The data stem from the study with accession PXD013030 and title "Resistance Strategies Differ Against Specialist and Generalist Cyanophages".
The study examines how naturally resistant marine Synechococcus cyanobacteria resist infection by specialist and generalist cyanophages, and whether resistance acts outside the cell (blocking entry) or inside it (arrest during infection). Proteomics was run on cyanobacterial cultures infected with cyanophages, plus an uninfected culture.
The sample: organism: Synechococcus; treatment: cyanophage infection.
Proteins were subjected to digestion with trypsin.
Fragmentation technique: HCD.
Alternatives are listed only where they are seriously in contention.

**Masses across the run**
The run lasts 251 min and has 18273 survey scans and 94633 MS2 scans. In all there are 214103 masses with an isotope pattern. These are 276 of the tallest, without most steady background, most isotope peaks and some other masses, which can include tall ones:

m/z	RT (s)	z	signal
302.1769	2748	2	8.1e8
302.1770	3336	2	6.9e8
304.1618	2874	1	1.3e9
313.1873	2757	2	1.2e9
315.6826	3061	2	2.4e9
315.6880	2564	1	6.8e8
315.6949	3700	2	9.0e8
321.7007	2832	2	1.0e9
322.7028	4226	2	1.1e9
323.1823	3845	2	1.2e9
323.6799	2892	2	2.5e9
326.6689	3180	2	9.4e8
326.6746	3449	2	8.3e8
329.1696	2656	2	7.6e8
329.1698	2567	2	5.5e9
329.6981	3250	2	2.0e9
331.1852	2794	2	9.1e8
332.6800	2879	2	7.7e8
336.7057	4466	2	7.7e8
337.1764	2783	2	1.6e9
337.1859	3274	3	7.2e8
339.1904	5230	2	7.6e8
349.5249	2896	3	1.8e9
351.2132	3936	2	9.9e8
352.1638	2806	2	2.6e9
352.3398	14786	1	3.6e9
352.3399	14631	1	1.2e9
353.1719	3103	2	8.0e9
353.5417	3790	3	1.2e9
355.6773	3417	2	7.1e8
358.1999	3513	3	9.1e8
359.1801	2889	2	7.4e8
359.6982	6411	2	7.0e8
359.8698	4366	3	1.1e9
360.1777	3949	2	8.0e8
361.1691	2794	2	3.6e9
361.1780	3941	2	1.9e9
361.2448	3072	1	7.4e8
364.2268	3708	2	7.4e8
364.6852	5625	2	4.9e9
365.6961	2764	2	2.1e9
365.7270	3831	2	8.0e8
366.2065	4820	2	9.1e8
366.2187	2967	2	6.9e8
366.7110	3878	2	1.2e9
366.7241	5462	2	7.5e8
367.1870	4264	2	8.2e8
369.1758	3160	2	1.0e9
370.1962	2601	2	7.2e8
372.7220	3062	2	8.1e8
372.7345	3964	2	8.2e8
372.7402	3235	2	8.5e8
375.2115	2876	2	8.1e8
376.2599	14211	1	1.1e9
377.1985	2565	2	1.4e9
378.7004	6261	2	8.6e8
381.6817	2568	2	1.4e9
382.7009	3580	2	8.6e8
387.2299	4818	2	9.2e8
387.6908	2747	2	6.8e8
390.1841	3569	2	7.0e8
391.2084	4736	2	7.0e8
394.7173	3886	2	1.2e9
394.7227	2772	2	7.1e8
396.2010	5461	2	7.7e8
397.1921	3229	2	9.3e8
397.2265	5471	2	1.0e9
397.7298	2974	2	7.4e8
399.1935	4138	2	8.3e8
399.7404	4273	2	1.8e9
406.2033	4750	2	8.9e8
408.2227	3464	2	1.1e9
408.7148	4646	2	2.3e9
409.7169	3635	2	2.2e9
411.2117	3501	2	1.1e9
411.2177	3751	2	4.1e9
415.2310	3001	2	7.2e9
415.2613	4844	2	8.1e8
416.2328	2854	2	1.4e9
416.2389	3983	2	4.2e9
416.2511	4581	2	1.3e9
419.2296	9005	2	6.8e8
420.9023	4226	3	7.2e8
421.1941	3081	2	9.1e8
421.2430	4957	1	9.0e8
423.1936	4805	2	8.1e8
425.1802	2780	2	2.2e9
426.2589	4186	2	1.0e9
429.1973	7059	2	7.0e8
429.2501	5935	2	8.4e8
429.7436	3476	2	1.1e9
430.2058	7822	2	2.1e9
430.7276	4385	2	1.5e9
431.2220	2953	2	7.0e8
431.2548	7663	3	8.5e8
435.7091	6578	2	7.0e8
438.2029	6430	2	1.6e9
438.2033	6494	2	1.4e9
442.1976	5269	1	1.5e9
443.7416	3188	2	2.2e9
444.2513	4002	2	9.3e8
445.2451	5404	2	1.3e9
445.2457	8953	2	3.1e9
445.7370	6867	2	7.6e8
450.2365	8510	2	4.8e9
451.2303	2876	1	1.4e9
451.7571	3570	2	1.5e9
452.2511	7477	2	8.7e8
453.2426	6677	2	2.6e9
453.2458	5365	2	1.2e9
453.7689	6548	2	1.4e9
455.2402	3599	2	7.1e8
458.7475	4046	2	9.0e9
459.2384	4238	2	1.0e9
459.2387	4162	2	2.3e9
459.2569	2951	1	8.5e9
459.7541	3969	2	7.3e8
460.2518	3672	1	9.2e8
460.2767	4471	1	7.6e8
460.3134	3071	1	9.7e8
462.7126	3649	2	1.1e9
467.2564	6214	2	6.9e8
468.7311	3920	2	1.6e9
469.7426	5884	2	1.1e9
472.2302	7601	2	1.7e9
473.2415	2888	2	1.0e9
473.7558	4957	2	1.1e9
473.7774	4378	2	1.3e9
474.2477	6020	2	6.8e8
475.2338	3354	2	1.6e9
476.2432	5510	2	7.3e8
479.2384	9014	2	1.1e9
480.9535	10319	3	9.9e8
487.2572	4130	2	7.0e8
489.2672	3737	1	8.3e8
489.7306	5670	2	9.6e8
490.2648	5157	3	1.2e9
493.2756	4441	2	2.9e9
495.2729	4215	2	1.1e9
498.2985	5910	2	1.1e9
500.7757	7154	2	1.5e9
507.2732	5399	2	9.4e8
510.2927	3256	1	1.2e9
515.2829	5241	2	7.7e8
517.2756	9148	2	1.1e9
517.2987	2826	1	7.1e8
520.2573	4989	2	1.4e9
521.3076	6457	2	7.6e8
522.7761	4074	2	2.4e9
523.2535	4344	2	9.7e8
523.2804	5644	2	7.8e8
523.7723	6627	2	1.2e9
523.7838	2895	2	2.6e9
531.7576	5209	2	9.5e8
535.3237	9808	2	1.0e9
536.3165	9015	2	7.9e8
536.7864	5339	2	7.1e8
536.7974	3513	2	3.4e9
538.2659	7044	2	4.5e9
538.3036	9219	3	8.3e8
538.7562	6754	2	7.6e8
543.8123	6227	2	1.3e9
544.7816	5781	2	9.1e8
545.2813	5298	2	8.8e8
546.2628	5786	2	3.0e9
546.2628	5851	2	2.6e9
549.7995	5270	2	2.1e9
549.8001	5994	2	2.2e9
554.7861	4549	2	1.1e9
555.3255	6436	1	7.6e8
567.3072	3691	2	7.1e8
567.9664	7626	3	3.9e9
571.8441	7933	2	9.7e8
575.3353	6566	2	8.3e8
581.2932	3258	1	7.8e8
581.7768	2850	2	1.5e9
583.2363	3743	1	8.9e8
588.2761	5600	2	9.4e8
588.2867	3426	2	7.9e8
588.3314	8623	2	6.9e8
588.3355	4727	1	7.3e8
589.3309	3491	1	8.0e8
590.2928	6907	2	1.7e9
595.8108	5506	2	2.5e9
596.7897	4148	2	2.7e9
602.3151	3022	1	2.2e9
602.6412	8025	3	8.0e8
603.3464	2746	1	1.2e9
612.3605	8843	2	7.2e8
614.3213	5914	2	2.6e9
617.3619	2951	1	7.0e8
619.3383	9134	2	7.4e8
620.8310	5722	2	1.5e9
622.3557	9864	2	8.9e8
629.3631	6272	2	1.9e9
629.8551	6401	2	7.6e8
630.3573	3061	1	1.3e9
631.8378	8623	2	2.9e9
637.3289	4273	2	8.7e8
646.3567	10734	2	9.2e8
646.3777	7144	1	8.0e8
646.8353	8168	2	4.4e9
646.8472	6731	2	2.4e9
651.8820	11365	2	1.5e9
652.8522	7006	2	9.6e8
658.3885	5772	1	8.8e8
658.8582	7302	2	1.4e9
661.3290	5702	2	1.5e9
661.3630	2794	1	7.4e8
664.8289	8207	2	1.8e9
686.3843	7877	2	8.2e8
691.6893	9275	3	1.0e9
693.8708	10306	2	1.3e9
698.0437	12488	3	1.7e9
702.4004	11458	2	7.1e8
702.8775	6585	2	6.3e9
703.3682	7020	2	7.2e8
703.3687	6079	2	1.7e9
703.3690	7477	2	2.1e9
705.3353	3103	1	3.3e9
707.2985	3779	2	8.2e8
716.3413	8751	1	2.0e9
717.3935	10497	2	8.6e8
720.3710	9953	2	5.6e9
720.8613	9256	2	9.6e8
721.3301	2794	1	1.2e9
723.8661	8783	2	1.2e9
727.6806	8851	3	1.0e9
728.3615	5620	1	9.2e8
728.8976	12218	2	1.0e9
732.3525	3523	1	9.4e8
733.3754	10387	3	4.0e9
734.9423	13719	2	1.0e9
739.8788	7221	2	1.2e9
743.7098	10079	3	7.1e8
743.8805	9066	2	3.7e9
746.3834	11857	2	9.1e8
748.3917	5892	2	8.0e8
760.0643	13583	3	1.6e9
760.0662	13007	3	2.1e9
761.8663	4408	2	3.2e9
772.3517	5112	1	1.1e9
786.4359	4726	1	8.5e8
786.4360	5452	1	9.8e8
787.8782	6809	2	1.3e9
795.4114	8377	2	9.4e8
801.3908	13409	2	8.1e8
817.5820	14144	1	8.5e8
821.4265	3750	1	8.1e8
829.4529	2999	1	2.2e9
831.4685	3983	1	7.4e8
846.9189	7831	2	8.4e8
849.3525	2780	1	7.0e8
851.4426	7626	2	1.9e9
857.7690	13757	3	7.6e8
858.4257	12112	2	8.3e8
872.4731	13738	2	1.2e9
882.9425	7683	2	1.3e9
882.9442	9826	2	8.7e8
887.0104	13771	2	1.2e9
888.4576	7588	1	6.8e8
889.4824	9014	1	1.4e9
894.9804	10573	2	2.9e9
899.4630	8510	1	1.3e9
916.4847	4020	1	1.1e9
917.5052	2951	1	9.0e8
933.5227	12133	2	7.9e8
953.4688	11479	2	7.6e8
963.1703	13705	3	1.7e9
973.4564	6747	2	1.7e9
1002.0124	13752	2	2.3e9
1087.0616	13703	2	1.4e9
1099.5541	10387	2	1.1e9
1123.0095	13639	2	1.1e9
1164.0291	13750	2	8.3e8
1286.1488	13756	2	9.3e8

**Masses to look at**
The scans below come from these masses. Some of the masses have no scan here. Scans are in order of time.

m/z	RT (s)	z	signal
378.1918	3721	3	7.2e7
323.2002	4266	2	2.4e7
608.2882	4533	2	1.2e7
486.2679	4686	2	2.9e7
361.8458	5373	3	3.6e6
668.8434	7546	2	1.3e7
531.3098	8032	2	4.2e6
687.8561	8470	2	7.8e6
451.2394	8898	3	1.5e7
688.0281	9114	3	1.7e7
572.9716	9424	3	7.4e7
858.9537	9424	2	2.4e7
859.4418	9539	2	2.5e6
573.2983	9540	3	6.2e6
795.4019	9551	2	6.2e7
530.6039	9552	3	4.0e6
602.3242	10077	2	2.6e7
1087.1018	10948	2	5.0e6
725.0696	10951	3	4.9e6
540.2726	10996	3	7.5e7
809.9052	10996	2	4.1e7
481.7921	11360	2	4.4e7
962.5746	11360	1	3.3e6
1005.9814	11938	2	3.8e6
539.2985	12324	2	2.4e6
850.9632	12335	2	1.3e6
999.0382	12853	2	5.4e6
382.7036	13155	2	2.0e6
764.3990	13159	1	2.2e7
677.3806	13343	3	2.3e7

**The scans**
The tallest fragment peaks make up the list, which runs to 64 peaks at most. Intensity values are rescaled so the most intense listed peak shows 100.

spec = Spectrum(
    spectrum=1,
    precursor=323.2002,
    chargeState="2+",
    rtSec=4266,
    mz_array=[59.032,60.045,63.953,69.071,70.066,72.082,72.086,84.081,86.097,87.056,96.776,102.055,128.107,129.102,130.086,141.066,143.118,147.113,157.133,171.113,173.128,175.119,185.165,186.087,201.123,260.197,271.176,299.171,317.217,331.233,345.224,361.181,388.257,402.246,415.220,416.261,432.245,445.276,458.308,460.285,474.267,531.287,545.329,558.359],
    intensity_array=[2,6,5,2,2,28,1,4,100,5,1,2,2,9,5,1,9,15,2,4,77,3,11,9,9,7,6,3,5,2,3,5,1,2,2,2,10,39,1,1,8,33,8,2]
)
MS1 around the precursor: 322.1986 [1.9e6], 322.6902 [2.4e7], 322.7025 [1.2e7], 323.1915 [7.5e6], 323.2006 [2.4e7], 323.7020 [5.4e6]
Peaks accounted for: a1+ = 60.05; imm K-NH3 = 84.08; imm L/I = 86.10; y1-H2O+ = 129.10; y1-NH3+ = 130.09; internal LG-CO = 143.12; y1+ = 147.11; internal LG = 171.11; a2+ = 173.13; internal GGA = 186.09; b2+ = 201.12; y2+ = 260.20; internal LGGA = 299.17; y3+ = 331.23; y4+ = 388.26; y5+ = 445.28; y6+ = 558.36
Top hit: SLGGALK
Match probability: 99%

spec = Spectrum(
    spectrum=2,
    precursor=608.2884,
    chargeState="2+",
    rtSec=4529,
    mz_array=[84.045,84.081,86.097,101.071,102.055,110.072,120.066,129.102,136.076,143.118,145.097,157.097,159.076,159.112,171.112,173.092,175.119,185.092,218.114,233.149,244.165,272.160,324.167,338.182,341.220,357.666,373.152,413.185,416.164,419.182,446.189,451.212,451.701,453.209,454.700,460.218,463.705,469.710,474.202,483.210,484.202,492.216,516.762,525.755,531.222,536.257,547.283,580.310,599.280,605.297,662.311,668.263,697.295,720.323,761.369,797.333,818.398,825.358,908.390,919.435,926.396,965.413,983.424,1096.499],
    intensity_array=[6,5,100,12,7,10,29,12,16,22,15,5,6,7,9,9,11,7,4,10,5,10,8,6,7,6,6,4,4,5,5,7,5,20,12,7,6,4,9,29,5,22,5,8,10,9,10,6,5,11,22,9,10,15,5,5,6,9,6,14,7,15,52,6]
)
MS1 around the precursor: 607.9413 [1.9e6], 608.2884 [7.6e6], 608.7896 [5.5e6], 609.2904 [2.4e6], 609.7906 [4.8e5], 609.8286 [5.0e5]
Peaks accounted for: imm E-H2O = 84.05; imm L/I = 86.10; imm Q = 101.07; y1-H2O+ = 102.06; imm H = 110.07; y1+ = 120.07; internal GI-CO = 143.12; internal TG = 159.08; a2+ = 159.11; internal GI = 171.11; y2+ = 233.15; y3-H2O+ = 272.16; b3+ = 324.17; internal PM(ox)Q = 373.15; b7++ = 413.19; b4+ = 453.21; b8-H2O++ = 454.70; b8++ = 463.71; internal PM(ox)QT = 474.20; b9-H2O++ = 483.21; b9++ = 492.22; internal PM(ox)QTG = 531.22; p-H2O++ = 599.28; b6+ = 697.30; b7+ = 825.36; b8-H2O+ = 908.39; b8+ = 926.40; b9-H2O+ = 965.41; b9+ = 983.42; b10+ = 1096.50
Top hit: SVHEPM(ox)QTGIT
Match probability: 90%
Could also be: SVHEP(ox)MQTGIT (5%)

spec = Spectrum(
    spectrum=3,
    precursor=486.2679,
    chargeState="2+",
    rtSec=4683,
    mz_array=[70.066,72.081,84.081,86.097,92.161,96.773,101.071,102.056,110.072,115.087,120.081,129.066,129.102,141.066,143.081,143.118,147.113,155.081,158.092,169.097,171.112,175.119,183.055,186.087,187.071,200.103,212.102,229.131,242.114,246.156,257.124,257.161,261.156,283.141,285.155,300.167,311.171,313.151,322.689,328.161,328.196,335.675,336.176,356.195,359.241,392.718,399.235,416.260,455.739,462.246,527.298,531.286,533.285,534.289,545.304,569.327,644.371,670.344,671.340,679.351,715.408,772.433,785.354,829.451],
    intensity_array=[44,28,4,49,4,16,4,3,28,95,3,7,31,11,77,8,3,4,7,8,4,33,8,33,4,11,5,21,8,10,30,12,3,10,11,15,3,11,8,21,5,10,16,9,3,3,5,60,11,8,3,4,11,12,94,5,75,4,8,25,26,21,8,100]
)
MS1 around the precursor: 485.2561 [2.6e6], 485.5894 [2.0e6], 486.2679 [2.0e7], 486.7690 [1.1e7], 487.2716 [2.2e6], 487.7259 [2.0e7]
Peaks accounted for: imm L/I = 86.10; imm Q = 101.07; a2+ = 115.09; b2+ = 143.08; y1-NH3+ = 158.09; y1+ = 175.12; internal AN = 186.09; a3+ = 229.13; b3+ = 257.12; a4+ = 300.17; y5++ = 322.69; b4+ = 328.16; y3-NH3+ = 399.24; y3+ = 416.26; y4+ = 531.29; y5+ = 644.37; y6+ = 715.41; y7+ = 829.45
Top hit: AANALDQLR
Match probability: 99%

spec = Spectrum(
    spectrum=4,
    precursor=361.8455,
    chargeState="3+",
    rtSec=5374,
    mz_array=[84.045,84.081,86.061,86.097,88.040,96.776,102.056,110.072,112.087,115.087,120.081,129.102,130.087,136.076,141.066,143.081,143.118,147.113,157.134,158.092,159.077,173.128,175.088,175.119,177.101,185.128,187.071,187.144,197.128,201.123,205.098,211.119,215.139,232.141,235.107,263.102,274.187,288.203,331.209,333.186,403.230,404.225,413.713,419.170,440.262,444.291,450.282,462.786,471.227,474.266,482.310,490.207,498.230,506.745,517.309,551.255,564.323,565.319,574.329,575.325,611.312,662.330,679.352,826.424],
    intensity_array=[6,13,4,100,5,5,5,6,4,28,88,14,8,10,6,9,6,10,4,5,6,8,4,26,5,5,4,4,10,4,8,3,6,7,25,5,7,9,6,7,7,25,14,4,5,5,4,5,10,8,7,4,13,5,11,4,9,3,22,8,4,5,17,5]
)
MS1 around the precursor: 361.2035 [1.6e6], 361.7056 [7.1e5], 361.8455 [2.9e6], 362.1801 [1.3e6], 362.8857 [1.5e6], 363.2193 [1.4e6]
Peaks accounted for: imm K-NH3 = 84.08; imm D = 88.04; imm R-NH3 = 112.09; a2+ = 115.09; imm F = 120.08; y1-H2O+ = 129.10; y1-NH3+ = 130.09; b2+ = 143.08; y1+ = 147.11; y6++ = 413.71; y3+ = 450.28; y7++ = 471.23; y8-NH3++ = 498.23; y8++ = 506.75; y4+ = 564.32; y5-NH3+ = 662.33; y5+ = 679.35; y6+ = 826.42
Top hit: AADFDNFRK
Match probability: 99%

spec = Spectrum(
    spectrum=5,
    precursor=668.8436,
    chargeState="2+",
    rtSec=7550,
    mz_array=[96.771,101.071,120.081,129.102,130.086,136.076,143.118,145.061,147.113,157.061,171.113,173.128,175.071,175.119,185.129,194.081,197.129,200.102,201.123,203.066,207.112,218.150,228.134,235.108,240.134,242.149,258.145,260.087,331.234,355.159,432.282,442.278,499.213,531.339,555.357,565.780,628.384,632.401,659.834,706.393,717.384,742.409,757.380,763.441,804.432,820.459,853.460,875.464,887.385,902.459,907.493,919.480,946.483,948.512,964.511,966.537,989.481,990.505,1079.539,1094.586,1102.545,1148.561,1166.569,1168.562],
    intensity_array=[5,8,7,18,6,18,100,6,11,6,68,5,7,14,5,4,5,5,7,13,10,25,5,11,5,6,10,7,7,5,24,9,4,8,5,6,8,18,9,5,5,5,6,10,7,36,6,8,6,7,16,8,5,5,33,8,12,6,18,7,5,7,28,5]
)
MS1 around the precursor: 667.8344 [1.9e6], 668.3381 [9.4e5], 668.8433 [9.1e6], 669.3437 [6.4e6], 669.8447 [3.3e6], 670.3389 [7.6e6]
Peaks accounted for: y1-H2O+ = 129.10; y1-NH3+ = 130.09; a2+ = 143.12; internal GS = 145.06; y1+ = 147.11; b2+ = 171.11; internal SD-CO = 175.07; internal IA = 185.13; y2-NH3+ = 201.12; internal SD = 203.07; y2+ = 218.15; b3-H2O+ = 240.13; b3+ = 258.15; internal SDG = 260.09; y3+ = 331.23; b4-H2O+ = 355.16; y4+ = 432.28; b6-H2O+ = 499.21; y6+ = 632.40; p-H2O++ = 659.83; y7+ = 763.44; y8+ = 820.46; b10-H2O+ = 887.39; y9+ = 907.49; y10+ = 964.51; y11+ = 1079.54; y12-H2O+ = 1148.56; y12+ = 1166.57
Top hit: GLSDGSGMTVTIAK
Match probability: 99%

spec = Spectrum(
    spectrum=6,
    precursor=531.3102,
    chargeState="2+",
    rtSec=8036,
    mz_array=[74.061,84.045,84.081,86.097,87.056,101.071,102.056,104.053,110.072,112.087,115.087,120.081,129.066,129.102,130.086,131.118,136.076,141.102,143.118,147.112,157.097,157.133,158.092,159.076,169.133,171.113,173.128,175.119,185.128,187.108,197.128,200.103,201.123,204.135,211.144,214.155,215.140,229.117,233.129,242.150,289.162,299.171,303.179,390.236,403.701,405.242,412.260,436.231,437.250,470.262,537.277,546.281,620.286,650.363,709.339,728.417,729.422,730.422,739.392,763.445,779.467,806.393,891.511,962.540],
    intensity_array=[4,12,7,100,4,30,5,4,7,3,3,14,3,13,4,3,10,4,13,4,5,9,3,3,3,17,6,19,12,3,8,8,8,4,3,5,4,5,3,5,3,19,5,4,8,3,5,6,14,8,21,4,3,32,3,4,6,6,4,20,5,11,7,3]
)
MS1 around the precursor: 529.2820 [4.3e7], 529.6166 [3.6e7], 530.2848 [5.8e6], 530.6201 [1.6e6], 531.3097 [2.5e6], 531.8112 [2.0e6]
Peaks accounted for: imm T = 74.06; imm Q-NH3 = 84.05; imm L/I = 86.10; imm N = 87.06; imm Q = 101.07; imm R-NH3 = 112.09; imm F = 120.08; a2+ = 143.12; y1-NH3+ = 158.09; b2+ = 171.11; y1+ = 175.12; internal IT-H2O = 197.13; internal AQ = 200.10; internal QI-CO = 214.16; internal IT = 215.14; internal QI = 242.15; y2+ = 289.16; b3+ = 299.17; b4+ = 412.26; y3+ = 436.23; y7-H2O++ = 437.25; y4+ = 537.28; y5+ = 650.36; y6+ = 763.45; y7+ = 891.51; y8+ = 962.54
Top hit: VAQIITFNR
Match probability: 99%

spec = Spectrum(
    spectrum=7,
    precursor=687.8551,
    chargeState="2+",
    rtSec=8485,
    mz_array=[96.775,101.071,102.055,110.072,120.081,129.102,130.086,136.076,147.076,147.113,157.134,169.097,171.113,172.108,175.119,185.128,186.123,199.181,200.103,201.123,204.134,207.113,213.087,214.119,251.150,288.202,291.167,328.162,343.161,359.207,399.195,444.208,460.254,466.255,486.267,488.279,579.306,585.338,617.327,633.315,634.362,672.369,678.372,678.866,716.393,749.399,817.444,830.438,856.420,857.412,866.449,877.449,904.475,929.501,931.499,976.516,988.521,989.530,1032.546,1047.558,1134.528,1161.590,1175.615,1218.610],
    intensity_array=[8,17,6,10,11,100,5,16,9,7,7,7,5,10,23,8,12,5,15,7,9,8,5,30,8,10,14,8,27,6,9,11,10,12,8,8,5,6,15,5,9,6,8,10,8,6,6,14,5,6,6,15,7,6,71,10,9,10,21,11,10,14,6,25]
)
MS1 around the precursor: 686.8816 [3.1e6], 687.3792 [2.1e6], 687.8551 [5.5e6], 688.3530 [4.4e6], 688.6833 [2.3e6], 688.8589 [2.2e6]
Peaks accounted for: a1+ = 102.06; imm F = 120.08; y1+ = 175.12; a2+ = 201.12; internal VGG = 214.12; b4+ = 343.16; y3+ = 359.21; b5+ = 444.21; y4+ = 460.25; y8++ = 466.26; y8+ = 931.50; y9+ = 1032.55
Top hit: EVGGTPFNITSPR
Match probability: 40%

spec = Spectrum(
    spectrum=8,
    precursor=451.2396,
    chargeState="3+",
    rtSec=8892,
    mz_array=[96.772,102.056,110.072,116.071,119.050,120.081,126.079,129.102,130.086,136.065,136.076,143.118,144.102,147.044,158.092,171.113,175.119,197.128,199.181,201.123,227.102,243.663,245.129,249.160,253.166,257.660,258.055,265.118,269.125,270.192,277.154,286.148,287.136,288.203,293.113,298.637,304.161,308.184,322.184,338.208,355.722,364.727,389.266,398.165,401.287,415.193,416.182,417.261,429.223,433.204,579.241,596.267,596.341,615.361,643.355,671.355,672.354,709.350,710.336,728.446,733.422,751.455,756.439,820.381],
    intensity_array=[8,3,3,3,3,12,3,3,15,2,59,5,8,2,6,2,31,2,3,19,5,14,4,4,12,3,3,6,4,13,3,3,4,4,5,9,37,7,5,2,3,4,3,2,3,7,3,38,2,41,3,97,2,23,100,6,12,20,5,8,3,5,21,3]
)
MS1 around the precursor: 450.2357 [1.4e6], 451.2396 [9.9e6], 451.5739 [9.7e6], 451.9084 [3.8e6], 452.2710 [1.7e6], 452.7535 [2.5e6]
Peaks accounted for: imm E = 102.06; imm F = 120.08; imm Y = 136.08; y1-NH3+ = 158.09; y1+ = 175.12; internal PE = 227.10; internal FP = 245.13; internal IY-CO = 249.16; b2-NH3+ = 253.17; b4++ = 257.66; internal YE-CO = 265.12; b2+ = 270.19; internal IY = 277.15; y2-H2O+ = 286.15; y2-NH3+ = 287.14; internal YE = 293.11; y4++ = 298.64; y2+ = 304.16; b5++ = 322.18; a3+ = 389.27; y3-H2O+ = 415.19; y3-NH3+ = 416.18; b3+ = 417.26; y3+ = 433.20; y4-NH3+ = 579.24; y4+ = 596.27; a5+ = 615.36; b5+ = 643.36; y5+ = 709.35; a6+ = 728.45; b6+ = 756.44; y6-H2O+ = 820.38
Top hit: LRFPEIYEER
Match probability: 99%

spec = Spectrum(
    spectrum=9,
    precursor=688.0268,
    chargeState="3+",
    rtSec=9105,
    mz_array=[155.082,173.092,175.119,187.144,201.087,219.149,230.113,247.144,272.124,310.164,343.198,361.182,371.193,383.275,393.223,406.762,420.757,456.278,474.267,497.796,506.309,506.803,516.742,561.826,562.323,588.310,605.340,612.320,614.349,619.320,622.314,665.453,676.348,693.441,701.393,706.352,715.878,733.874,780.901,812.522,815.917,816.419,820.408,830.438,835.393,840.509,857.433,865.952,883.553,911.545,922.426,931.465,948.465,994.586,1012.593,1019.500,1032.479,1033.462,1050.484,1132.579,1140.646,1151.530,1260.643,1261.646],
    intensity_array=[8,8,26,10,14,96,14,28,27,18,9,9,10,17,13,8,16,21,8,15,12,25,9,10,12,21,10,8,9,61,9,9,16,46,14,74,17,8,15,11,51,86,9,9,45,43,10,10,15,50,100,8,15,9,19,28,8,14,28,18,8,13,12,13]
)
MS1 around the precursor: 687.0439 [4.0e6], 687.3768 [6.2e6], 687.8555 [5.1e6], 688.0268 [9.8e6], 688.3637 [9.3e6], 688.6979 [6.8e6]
Peaks accounted for: internal PG = 155.08; internal AT = 173.09; y1+ = 175.12; internal EA = 201.09; internal VF-CO = 219.15; internal TQ = 230.11; internal VF = 247.14; y5++ = 310.16; b3+ = 383.28; y3+ = 393.22; b8++ = 420.76; b9++ = 456.28; b10-H2O++ = 497.80; b10++ = 506.80; y9-H2O++ = 516.74; b11-H2O++ = 561.83; b11-H2O++ M+1 = 562.32; b12-H2O++ = 605.34; b12++ = 614.35; y5+ = 619.32; b7+ = 693.44; y6+ = 706.35; y7+ = 835.39; b8+ = 840.51; a9+ = 883.55; b9+ = 911.55; y8+ = 922.43; b10-H2O+ = 994.59; b10+ = 1012.59; y9-H2O+ = 1032.48; y9-NH3+ = 1033.46; y9+ = 1050.48; b11+ = 1140.65; y10+ = 1151.53
Top hit: LLRPGGVFATQSESPEAFR
Match probability: 99%

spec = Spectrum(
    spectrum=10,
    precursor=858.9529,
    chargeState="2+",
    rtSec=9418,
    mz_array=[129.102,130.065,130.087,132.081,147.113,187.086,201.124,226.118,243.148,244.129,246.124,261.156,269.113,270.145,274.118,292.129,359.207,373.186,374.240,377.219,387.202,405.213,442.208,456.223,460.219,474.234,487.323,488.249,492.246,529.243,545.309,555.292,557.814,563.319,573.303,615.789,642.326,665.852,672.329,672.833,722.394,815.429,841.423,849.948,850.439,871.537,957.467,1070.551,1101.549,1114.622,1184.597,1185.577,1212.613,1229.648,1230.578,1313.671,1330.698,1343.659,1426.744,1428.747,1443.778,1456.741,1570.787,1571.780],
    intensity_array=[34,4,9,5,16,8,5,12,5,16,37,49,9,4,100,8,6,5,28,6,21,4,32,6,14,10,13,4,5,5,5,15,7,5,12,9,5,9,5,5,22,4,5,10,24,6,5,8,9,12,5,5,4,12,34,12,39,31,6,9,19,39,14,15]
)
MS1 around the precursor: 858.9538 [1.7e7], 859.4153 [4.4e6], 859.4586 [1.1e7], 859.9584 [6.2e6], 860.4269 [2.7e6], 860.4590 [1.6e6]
Peaks accounted for: y1-H2O+ = 129.10; y1-NH3+ = 130.09; y1+ = 147.11; y2-H2O+ = 243.15; y2-NH3+ = 244.13; a2+ = 246.12; y2+ = 261.16; b2+ = 274.12; a3+ = 359.21; y3+ = 374.24; b3+ = 387.20; y4+ = 487.32; b4+ = 488.25; y9++ = 557.81; b10++ = 615.79; y11++ = 665.85; b11++ = 672.33; b11++ M+1 = 672.83; y12++ = 722.39; y13++ = 815.43; p-H2O++ = 849.95; p-NH3++ = 850.44; y7+ = 871.54; y9+ = 1114.62; y10-NH3+ = 1212.61; y10+ = 1229.65; b10+ = 1230.58; y11-NH3+ = 1313.67; y11+ = 1330.70; b11+ = 1343.66; y12-NH3+ = 1426.74; a12+ = 1428.75; y12+ = 1443.78; b12+ = 1456.74; b13+ = 1570.79; b13+ M+1 = 1571.78
Top hit: SWITDNERVEILNK
Match probability: 99%

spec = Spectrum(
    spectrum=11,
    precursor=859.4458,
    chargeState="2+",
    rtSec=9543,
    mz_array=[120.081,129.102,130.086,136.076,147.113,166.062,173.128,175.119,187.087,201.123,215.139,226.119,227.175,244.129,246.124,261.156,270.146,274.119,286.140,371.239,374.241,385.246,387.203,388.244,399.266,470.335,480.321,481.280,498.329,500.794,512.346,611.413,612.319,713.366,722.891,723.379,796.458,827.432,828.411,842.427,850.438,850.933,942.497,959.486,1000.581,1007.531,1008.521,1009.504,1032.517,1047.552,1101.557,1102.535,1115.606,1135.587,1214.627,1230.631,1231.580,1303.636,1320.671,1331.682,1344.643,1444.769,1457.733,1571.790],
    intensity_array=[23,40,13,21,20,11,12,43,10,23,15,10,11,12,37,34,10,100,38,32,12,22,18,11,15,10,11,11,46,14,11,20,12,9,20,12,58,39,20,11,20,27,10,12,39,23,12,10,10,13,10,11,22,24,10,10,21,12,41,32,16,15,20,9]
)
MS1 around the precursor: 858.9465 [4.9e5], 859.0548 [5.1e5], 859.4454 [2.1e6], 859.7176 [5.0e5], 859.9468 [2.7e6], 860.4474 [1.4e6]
Compared with scan 10, this peptide measures about 0.99 Da heavier. The peaks in common include that scan's b2+, b3+, y1+, y2+ and y3+. Shifted by that mass: that scan's b11+ to 1344.64, b12+ to 1457.73, b13+ to 1571.79, y9+ to 1115.61, y10+ to 1230.63.
Peaks accounted for: y1-H2O+ = 129.10; y1-NH3+ = 130.09; y1+ = 147.11; y2-NH3+ = 244.13; a2+ = 246.12; y2+ = 261.16; b2+ = 274.12; y3+ = 374.24; b3+ = 387.20; y8++ = 500.79; y12++ = 722.89; p-H2O++ = 850.44; p-NH3++ = 850.93; y8+ = 1000.58; y9+ = 1115.61; y10+ = 1230.63; y11+ = 1331.68; b11+ = 1344.64; y12+ = 1444.77; b12+ = 1457.73; b13+ = 1571.79
Top hit: SWITDN(deam)ERVEILNK
Match probability: 99%

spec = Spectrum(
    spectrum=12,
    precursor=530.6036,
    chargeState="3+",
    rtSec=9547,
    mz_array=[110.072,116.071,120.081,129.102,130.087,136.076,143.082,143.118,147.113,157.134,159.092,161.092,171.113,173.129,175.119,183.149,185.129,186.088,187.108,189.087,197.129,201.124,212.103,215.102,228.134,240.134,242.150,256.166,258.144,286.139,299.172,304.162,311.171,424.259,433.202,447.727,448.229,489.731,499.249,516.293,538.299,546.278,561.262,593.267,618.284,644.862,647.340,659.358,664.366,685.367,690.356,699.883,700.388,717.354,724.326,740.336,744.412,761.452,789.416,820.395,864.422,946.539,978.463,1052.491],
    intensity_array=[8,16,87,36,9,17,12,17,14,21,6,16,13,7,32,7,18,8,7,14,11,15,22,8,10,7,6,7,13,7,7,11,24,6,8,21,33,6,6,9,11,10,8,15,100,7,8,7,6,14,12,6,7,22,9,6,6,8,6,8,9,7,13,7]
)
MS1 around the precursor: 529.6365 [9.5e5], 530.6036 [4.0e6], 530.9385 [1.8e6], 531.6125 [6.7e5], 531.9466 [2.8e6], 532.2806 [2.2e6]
Peaks accounted for: imm F = 120.08; a2+ = 161.09; y1+ = 175.12; b2+ = 189.09; a3+ = 258.14; b3+ = 286.14; y2+ = 304.16; internal PNV = 311.17; y3+ = 433.20; y8++ = 489.73; b5+ = 499.25; internal PNVIN = 538.30; y9++ = 546.28; y4+ = 561.26; y5+ = 618.28; internal PNVINF = 685.37; y6+ = 717.35; y7+ = 864.42; y8+ = 978.46
Top hit: STPNVINFVGQEER
Match probability: 99%

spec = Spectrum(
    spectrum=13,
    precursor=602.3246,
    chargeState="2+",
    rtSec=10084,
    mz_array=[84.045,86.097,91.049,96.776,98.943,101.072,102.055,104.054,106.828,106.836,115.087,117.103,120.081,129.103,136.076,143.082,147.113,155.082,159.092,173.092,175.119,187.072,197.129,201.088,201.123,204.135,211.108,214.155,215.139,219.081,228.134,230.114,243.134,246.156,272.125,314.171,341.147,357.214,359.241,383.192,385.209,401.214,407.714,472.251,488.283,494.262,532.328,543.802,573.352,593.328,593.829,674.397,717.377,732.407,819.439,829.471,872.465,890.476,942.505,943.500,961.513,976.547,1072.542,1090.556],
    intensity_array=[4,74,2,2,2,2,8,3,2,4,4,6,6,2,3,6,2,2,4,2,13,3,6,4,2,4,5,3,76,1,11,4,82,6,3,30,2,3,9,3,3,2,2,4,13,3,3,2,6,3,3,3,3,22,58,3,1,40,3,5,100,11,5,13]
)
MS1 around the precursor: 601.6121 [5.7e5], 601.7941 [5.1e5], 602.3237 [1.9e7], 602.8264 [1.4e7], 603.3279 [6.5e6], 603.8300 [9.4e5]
Peaks accounted for: -
Top hit: unknown

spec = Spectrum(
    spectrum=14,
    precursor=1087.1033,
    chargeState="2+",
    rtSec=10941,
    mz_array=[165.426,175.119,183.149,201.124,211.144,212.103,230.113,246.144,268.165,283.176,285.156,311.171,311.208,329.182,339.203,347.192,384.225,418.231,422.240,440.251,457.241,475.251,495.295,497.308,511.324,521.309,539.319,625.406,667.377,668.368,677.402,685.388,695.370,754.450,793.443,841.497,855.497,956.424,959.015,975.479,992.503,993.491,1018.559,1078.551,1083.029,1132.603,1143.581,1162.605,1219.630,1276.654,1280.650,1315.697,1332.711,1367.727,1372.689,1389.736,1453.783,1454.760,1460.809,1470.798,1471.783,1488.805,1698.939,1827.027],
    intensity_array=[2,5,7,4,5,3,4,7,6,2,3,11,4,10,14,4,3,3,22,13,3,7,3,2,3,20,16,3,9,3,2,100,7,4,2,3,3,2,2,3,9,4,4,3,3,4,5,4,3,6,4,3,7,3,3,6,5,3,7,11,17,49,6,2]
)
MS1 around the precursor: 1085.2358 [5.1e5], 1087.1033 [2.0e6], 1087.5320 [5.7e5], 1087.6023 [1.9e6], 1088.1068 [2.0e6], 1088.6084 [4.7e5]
Peaks accounted for: internal PI-CO = 183.15; internal SL = 201.12; internal PI = 211.14; internal GAT-H2O = 212.10; internal GAT = 230.11; y2+ = 246.14; internal PIG = 268.17; internal LNG = 285.16; y3-H2O+ = 329.18; internal PIGA = 339.20; y3+ = 347.19; b4+ = 384.23; y4+ = 418.23; internal PIGAT = 440.25; y5-H2O+ = 457.24; y5+ = 475.25; b5+ = 497.31; internal PIGATV = 539.32; b6+ = 625.41; y7-H2O+ = 667.38; y7-NH3+ = 668.37; y7+ = 685.39; b13++ = 695.37; b7+ = 754.45; b15++ = 793.44; b8+ = 855.50; b9+ = 1018.56; b10+ = 1132.60; b11+ = 1219.63; b12-NH3+ = 1315.70; b12+ = 1332.71; b13-NH3+ = 1372.69; b13+ = 1389.74; a14+ = 1460.81; b14-H2O+ = 1470.80; b14-NH3+ = 1471.78; b14+ = 1488.81; b16+ = 1698.94; b18+ = 1827.03
Top hit: VLNGLKETYNSLGVPIGATVQ
Match probability: 99%

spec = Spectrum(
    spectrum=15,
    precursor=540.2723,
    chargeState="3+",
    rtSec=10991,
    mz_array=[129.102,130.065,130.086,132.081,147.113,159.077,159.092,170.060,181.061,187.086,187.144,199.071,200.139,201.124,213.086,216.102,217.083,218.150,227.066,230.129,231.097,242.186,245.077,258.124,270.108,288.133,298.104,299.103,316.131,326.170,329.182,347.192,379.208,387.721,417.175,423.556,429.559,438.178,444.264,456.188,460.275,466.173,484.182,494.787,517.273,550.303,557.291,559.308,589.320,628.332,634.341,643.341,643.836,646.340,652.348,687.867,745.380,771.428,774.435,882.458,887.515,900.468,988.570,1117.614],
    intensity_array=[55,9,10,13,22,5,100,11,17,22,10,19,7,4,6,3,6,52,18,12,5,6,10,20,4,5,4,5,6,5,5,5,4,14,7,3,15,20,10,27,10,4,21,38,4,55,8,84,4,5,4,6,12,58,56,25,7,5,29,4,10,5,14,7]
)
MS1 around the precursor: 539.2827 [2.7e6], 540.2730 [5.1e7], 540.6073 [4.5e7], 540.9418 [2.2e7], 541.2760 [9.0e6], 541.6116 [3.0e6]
Peaks accounted for: y1-H2O+ = 129.10; y1-NH3+ = 130.09; y1+ = 147.11; imm W = 159.09; y2-H2O+ = 200.14; y2-NH3+ = 201.12; internal ET-H2O = 213.09; a2+ = 217.08; y2+ = 218.15; b2-H2O+ = 227.07; internal AW-CO = 230.13; internal ET = 231.10; internal LK = 242.19; b2+ = 245.08; internal AW = 258.12; internal WE-CO = 288.13; b3-H2O+ = 298.10; internal WE = 316.13; y3-H2O+ = 329.18; y3+ = 347.19; y7-NH3++ = 379.21; y7++ = 387.72; internal WET = 417.18; y8++ = 444.26; y4+ = 460.28; b4-H2O+ = 484.18; y9++ = 494.79; y10-H2O++ = 550.30; y10++ = 559.31; y5+ = 589.32; y6-H2O+ = 628.33; y11-H2O++ = 643.34; y11-NH3++ = 643.84; y6+ = 646.34; y11++ = 652.35; y12++ = 687.87; y13++ = 745.38; y7+ = 774.44; y8+ = 887.52; y9+ = 988.57; y10+ = 1117.61
Top hit: EDAWETLKGELEAK
Match probability: 99%

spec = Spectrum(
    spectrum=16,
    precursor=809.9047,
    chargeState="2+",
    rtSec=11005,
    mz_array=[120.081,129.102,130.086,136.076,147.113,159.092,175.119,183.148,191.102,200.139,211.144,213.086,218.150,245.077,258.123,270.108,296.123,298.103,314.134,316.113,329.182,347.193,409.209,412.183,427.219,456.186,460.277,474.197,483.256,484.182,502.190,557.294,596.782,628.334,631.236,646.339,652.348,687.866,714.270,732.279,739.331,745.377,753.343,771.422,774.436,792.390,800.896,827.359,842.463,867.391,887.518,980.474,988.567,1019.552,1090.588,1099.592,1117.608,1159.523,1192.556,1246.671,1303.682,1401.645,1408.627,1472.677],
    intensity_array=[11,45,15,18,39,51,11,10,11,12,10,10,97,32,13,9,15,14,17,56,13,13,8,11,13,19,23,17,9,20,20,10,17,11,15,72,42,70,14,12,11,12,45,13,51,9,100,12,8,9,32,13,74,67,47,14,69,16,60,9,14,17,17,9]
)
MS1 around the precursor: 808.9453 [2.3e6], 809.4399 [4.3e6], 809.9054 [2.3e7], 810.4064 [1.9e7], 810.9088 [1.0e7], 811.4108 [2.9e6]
Same neutral mass as scan 15, at another charge and at about the same time. Shared peaks include scan 15's y6+, y7+, y8+, y9+, y10+, y11++, y12++ and y13++.
Peaks accounted for: y1-H2O+ = 129.10; y1-NH3+ = 130.09; y1+ = 147.11; imm W = 159.09; y2-H2O+ = 200.14; y2+ = 218.15; b2+ = 245.08; internal AW = 258.12; b3-H2O+ = 298.10; b3+ = 316.11; y3-H2O+ = 329.18; y3+ = 347.19; y4+ = 460.28; a4+ = 474.20; b4-H2O+ = 484.18; b4+ = 502.19; y6-H2O+ = 628.33; b5+ = 631.24; y6+ = 646.34; y11++ = 652.35; y12++ = 687.87; b6-H2O+ = 714.27; b6+ = 732.28; y13++ = 745.38; y7+ = 774.44; p-H2O++ = 800.90; b7-H2O+ = 827.36; y8+ = 887.52; y9+ = 988.57; y10-H2O+ = 1099.59; y10+ = 1117.61; b10+ = 1159.52; y11+ = 1303.68; b12+ = 1401.65; b13+ = 1472.68
Top hit: EDAWETLKGELEAK
Match probability: 99%

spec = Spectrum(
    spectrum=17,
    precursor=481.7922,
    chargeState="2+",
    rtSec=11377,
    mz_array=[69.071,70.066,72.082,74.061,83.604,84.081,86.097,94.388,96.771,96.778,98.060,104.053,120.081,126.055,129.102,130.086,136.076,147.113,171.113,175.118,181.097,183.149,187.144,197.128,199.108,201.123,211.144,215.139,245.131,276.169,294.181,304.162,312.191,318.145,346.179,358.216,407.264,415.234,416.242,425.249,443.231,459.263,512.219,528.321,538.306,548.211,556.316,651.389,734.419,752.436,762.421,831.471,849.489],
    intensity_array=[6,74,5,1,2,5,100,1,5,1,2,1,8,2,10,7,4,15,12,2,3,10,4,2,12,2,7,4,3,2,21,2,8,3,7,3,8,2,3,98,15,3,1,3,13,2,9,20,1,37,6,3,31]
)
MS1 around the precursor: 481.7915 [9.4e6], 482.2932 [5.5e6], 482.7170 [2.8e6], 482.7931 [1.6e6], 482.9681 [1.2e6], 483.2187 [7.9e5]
Peaks accounted for: imm P = 70.07; imm T = 74.06; imm K-NH3 = 84.08; imm L/I = 86.10; imm M = 104.05; imm F = 120.08; y1-H2O+ = 129.10; y1-NH3+ = 130.09; y1+ = 147.11; internal PT-CO = 171.11; internal PT-H2O = 181.10; a2+ = 183.15; internal TL-CO = 187.14; internal TL-H2O = 197.13; internal PT = 199.11; b2+ = 211.14; internal TL = 215.14; internal LM = 245.13; y2-H2O+ = 276.17; y2+ = 294.18; b3+ = 312.19; internal TLM = 346.18; internal LML = 358.22; y3+ = 407.26; y7-H2O++ = 416.24; y7++ = 425.25; internal PTLM = 443.23; internal TLML = 459.26; a5+ = 528.32; y4+ = 538.31; b5+ = 556.32; y5+ = 651.39; y6-H2O+ = 734.42; y6+ = 752.44; y7-H2O+ = 831.47; y7+ = 849.49
Top hit: IPTLMLFK
Match probability: 85%
Could also be: IPTLMIFK (15%)

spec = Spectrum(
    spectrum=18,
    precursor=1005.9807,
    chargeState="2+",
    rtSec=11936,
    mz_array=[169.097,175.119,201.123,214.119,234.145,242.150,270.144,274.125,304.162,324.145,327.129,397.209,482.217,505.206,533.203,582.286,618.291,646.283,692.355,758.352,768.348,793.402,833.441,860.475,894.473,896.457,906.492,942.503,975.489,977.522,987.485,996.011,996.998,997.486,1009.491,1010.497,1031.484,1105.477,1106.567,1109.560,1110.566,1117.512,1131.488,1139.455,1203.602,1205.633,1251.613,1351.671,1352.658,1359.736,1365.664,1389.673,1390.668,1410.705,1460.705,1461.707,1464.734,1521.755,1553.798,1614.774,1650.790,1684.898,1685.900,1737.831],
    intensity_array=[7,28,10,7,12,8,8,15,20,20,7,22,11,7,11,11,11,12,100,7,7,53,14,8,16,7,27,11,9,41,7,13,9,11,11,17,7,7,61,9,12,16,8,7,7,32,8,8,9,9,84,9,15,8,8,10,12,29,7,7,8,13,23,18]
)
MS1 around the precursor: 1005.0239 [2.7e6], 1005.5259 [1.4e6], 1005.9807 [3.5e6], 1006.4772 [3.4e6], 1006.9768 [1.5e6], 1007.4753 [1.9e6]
Peaks accounted for: y1+ = 175.12; b2+ = 274.13; y3+ = 482.22; a6+ = 618.29; b6+ = 646.28; y5+ = 692.36; y6+ = 793.40; y7+ = 906.49; y8+ = 977.52; y9+ = 1106.57; y10+ = 1205.63; y11+ = 1365.66; y12+ = 1464.73; y13+ = 1521.76; y14+ = 1650.79; y15+ = 1737.83
Top hit: LC(cam)SEGVC(cam)VEALTPLC(cam)FR
Match probability: 99%

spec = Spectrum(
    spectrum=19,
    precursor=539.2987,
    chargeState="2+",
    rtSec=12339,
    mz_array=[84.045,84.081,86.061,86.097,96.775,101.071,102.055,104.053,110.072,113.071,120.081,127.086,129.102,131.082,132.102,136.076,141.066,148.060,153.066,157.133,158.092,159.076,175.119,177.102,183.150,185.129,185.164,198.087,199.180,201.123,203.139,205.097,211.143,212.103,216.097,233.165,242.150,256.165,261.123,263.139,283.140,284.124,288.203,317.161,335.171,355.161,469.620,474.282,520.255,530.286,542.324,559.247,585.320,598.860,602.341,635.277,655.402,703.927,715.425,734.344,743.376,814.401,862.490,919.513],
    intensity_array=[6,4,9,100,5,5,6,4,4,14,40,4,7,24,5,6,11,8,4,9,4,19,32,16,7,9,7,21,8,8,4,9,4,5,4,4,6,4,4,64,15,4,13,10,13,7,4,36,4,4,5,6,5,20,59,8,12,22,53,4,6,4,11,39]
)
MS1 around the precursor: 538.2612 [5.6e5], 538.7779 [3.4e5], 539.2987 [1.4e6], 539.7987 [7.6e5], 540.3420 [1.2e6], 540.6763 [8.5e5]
Peaks accounted for: imm Q-NH3 = 84.05; imm L/I = 86.10; imm Q = 101.07; imm F = 120.08; a2+ = 131.08; b2-H2O+ = 141.07; y1-NH3+ = 158.09; b2+ = 159.08; y1+ = 175.12; internal GF-CO = 177.10; b3-H2O+ = 198.09; internal GF = 205.10; b3+ = 216.10; internal LQ = 242.15; y2+ = 288.20; y3+ = 474.28; p-H2O++ = 530.29; y4+ = 602.34; y5+ = 715.43; y6+ = 862.49; y7+ = 919.51
Top hit: GTGFLQWLR
Match probability: 99%

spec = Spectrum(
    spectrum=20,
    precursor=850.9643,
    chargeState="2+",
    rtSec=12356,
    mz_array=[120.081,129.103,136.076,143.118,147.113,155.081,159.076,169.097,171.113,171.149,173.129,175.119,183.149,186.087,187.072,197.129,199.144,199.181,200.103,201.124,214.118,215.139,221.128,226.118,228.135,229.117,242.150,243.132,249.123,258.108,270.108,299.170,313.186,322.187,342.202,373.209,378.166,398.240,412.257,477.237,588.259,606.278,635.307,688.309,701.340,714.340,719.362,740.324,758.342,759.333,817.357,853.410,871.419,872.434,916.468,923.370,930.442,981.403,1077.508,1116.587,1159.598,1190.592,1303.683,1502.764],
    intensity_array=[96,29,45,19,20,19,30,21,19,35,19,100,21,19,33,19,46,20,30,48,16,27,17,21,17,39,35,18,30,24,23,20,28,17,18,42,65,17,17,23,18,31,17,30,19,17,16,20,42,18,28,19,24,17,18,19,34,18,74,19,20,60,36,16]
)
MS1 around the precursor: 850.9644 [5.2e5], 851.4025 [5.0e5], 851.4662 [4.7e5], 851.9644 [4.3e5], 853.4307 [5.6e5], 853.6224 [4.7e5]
Peaks accounted for: imm F = 120.08; y1-H2O+ = 129.10; y1+ = 147.11; a2+ = 171.15; b2+ = 199.14; internal VAQ = 299.17; internal AQL = 313.19; y3+ = 373.21; b4+ = 398.24; internal VAQL = 412.26; y6+ = 688.31; y7+ = 817.36; y8+ = 930.44; y9+ = 1077.51; y10+ = 1190.59; y11+ = 1303.68; y13+ = 1502.76
Top hit: VVAQLLFLEAEDPEK
Match probability: 99%

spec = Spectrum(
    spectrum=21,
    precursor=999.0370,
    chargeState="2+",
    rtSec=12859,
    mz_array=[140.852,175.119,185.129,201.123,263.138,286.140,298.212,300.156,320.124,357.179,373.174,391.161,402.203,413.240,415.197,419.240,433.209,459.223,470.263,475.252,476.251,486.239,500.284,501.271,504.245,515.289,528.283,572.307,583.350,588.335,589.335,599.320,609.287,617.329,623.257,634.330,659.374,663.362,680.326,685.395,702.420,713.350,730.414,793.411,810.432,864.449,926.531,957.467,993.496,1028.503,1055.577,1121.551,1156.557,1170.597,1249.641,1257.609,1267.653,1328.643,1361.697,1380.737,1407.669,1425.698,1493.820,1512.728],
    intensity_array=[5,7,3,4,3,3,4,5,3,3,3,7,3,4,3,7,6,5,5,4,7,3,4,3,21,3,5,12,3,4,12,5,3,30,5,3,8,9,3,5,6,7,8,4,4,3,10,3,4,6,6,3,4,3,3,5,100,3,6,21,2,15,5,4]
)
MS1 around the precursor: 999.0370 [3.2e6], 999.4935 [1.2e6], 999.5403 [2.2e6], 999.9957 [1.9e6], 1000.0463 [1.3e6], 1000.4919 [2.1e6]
Peaks accounted for: -
Top hit: unknown

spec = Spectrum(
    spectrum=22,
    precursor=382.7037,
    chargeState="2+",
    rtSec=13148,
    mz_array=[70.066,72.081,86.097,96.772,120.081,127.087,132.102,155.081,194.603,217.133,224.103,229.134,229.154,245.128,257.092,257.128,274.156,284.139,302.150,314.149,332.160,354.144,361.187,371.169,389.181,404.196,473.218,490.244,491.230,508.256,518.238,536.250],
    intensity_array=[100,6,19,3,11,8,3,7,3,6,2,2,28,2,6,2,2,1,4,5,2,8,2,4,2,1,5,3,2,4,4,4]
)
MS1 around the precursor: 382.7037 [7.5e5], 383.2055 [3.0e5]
Peaks accounted for: imm P = 70.07; imm L/I = 86.10; imm F = 120.08; a2+ = 127.09; y1+ = 132.10; b2+ = 155.08; internal PF-CO = 217.13; y2+ = 229.15; internal PF = 245.13; a3+ = 274.16; b3-H2O+ = 284.14; b3+ = 302.15; internal PFS-H2O = 314.15; internal PFS = 332.16; a4+ = 361.19; b4-H2O+ = 371.17; b4+ = 389.18; a5+ = 508.26; b5-H2O+ = 518.24; b5+ = 536.25
Top hit: GPFSFPL
Match probability: 95%

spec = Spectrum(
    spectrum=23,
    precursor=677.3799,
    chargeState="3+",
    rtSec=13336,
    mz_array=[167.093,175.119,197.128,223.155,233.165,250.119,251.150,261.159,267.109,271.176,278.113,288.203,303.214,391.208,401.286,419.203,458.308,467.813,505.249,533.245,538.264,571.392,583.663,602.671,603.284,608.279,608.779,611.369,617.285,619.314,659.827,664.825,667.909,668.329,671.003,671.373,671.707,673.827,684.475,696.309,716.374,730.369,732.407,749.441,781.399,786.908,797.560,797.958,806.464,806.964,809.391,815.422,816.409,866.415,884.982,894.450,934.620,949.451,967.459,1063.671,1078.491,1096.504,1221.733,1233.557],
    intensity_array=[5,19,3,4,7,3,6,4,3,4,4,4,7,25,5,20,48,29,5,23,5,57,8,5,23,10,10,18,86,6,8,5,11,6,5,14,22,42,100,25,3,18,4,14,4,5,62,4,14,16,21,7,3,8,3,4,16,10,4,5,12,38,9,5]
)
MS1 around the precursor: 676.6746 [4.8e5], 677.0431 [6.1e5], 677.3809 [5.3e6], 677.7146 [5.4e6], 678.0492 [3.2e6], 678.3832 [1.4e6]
Peaks accounted for: y1+ = 175.12; a2+ = 197.13; internal HL-CO = 223.16; internal NY-CO = 250.12; internal HL = 251.15; internal EH = 267.11; y2-NH3+ = 271.18; internal NY = 278.11; y2+ = 288.20; a4+ = 391.21; y3+ = 401.29; b4+ = 419.20; y4+ = 458.31; y8++ = 467.81; a5+ = 505.25; b5+ = 533.25; y5+ = 571.39; y15+++ = 583.66; y16+++ = 602.67; b11-H2O++ = 608.28; b11-H2O++ M+1 = 608.78; y11++ = 611.37; b11++ = 617.29; b12-H2O++ = 664.83; y12++ = 667.91; p-H2O+++ = 671.37; p-NH3+++ = 671.71; b12++ = 673.83; y6+ = 684.48; b6+ = 696.31; b13++ = 730.37; y13++ = 749.44; a7+ = 781.40; b14++ = 786.91; y7+ = 797.56; y14++ = 806.46; y14++ M+1 = 806.96; b7+ = 809.39; b15++ = 815.42; b8+ = 866.42; y8+ = 934.62; b9-H2O+ = 949.45; b9+ = 967.46; b10-H2O+ = 1078.49; b10+ = 1096.50; y11+ = 1221.73; b11+ = 1233.56
Top hit: (pyro)-QLGHNYIGTEHLLLGLIR
Match probability: 99%

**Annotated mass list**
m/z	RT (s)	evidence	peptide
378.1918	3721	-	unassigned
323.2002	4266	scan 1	SLGGALK
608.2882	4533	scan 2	SVHEPM(ox)QTGIT (site uncertain)
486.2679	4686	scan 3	AANALDQLR
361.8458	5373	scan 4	AADFDNFRK
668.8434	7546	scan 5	GLSDGSGMTVTIAK
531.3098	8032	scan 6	VAQIITFNR
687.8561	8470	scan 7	EVGGTPFNITSPR (only a guess)
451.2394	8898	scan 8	LRFPEIYEER
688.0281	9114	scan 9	LLRPGGVFATQSESPEAFR
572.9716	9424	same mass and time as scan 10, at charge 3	SWITDNERVEILNK
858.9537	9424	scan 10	SWITDNERVEILNK
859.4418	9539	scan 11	SWITDN(deam)ERVEILNK
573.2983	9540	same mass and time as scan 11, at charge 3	SWITDN(deam)ERVEILNK
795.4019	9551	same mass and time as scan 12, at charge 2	STPNVINFVGQEER
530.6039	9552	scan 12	STPNVINFVGQEER
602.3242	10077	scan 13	unassigned
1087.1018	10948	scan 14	VLNGLKETYNSLGVPIGATVQ
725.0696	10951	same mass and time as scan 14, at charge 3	VLNGLKETYNSLGVPIGATVQ
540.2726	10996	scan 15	EDAWETLKGELEAK
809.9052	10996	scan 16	EDAWETLKGELEAK
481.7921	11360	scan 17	IPTLMLFK
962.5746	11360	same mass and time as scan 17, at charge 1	IPTLMLFK
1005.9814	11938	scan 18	LC(cam)SEGVC(cam)VEALTPLC(cam)FR
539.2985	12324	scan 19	GTGFLQWLR
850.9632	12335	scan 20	VVAQLLFLEAEDPEK
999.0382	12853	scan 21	unassigned
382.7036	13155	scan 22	GPFSFPL
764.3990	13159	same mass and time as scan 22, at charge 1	GPFSFPL
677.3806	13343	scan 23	(pyro)-QLGHNYIGTEHLLLGLIR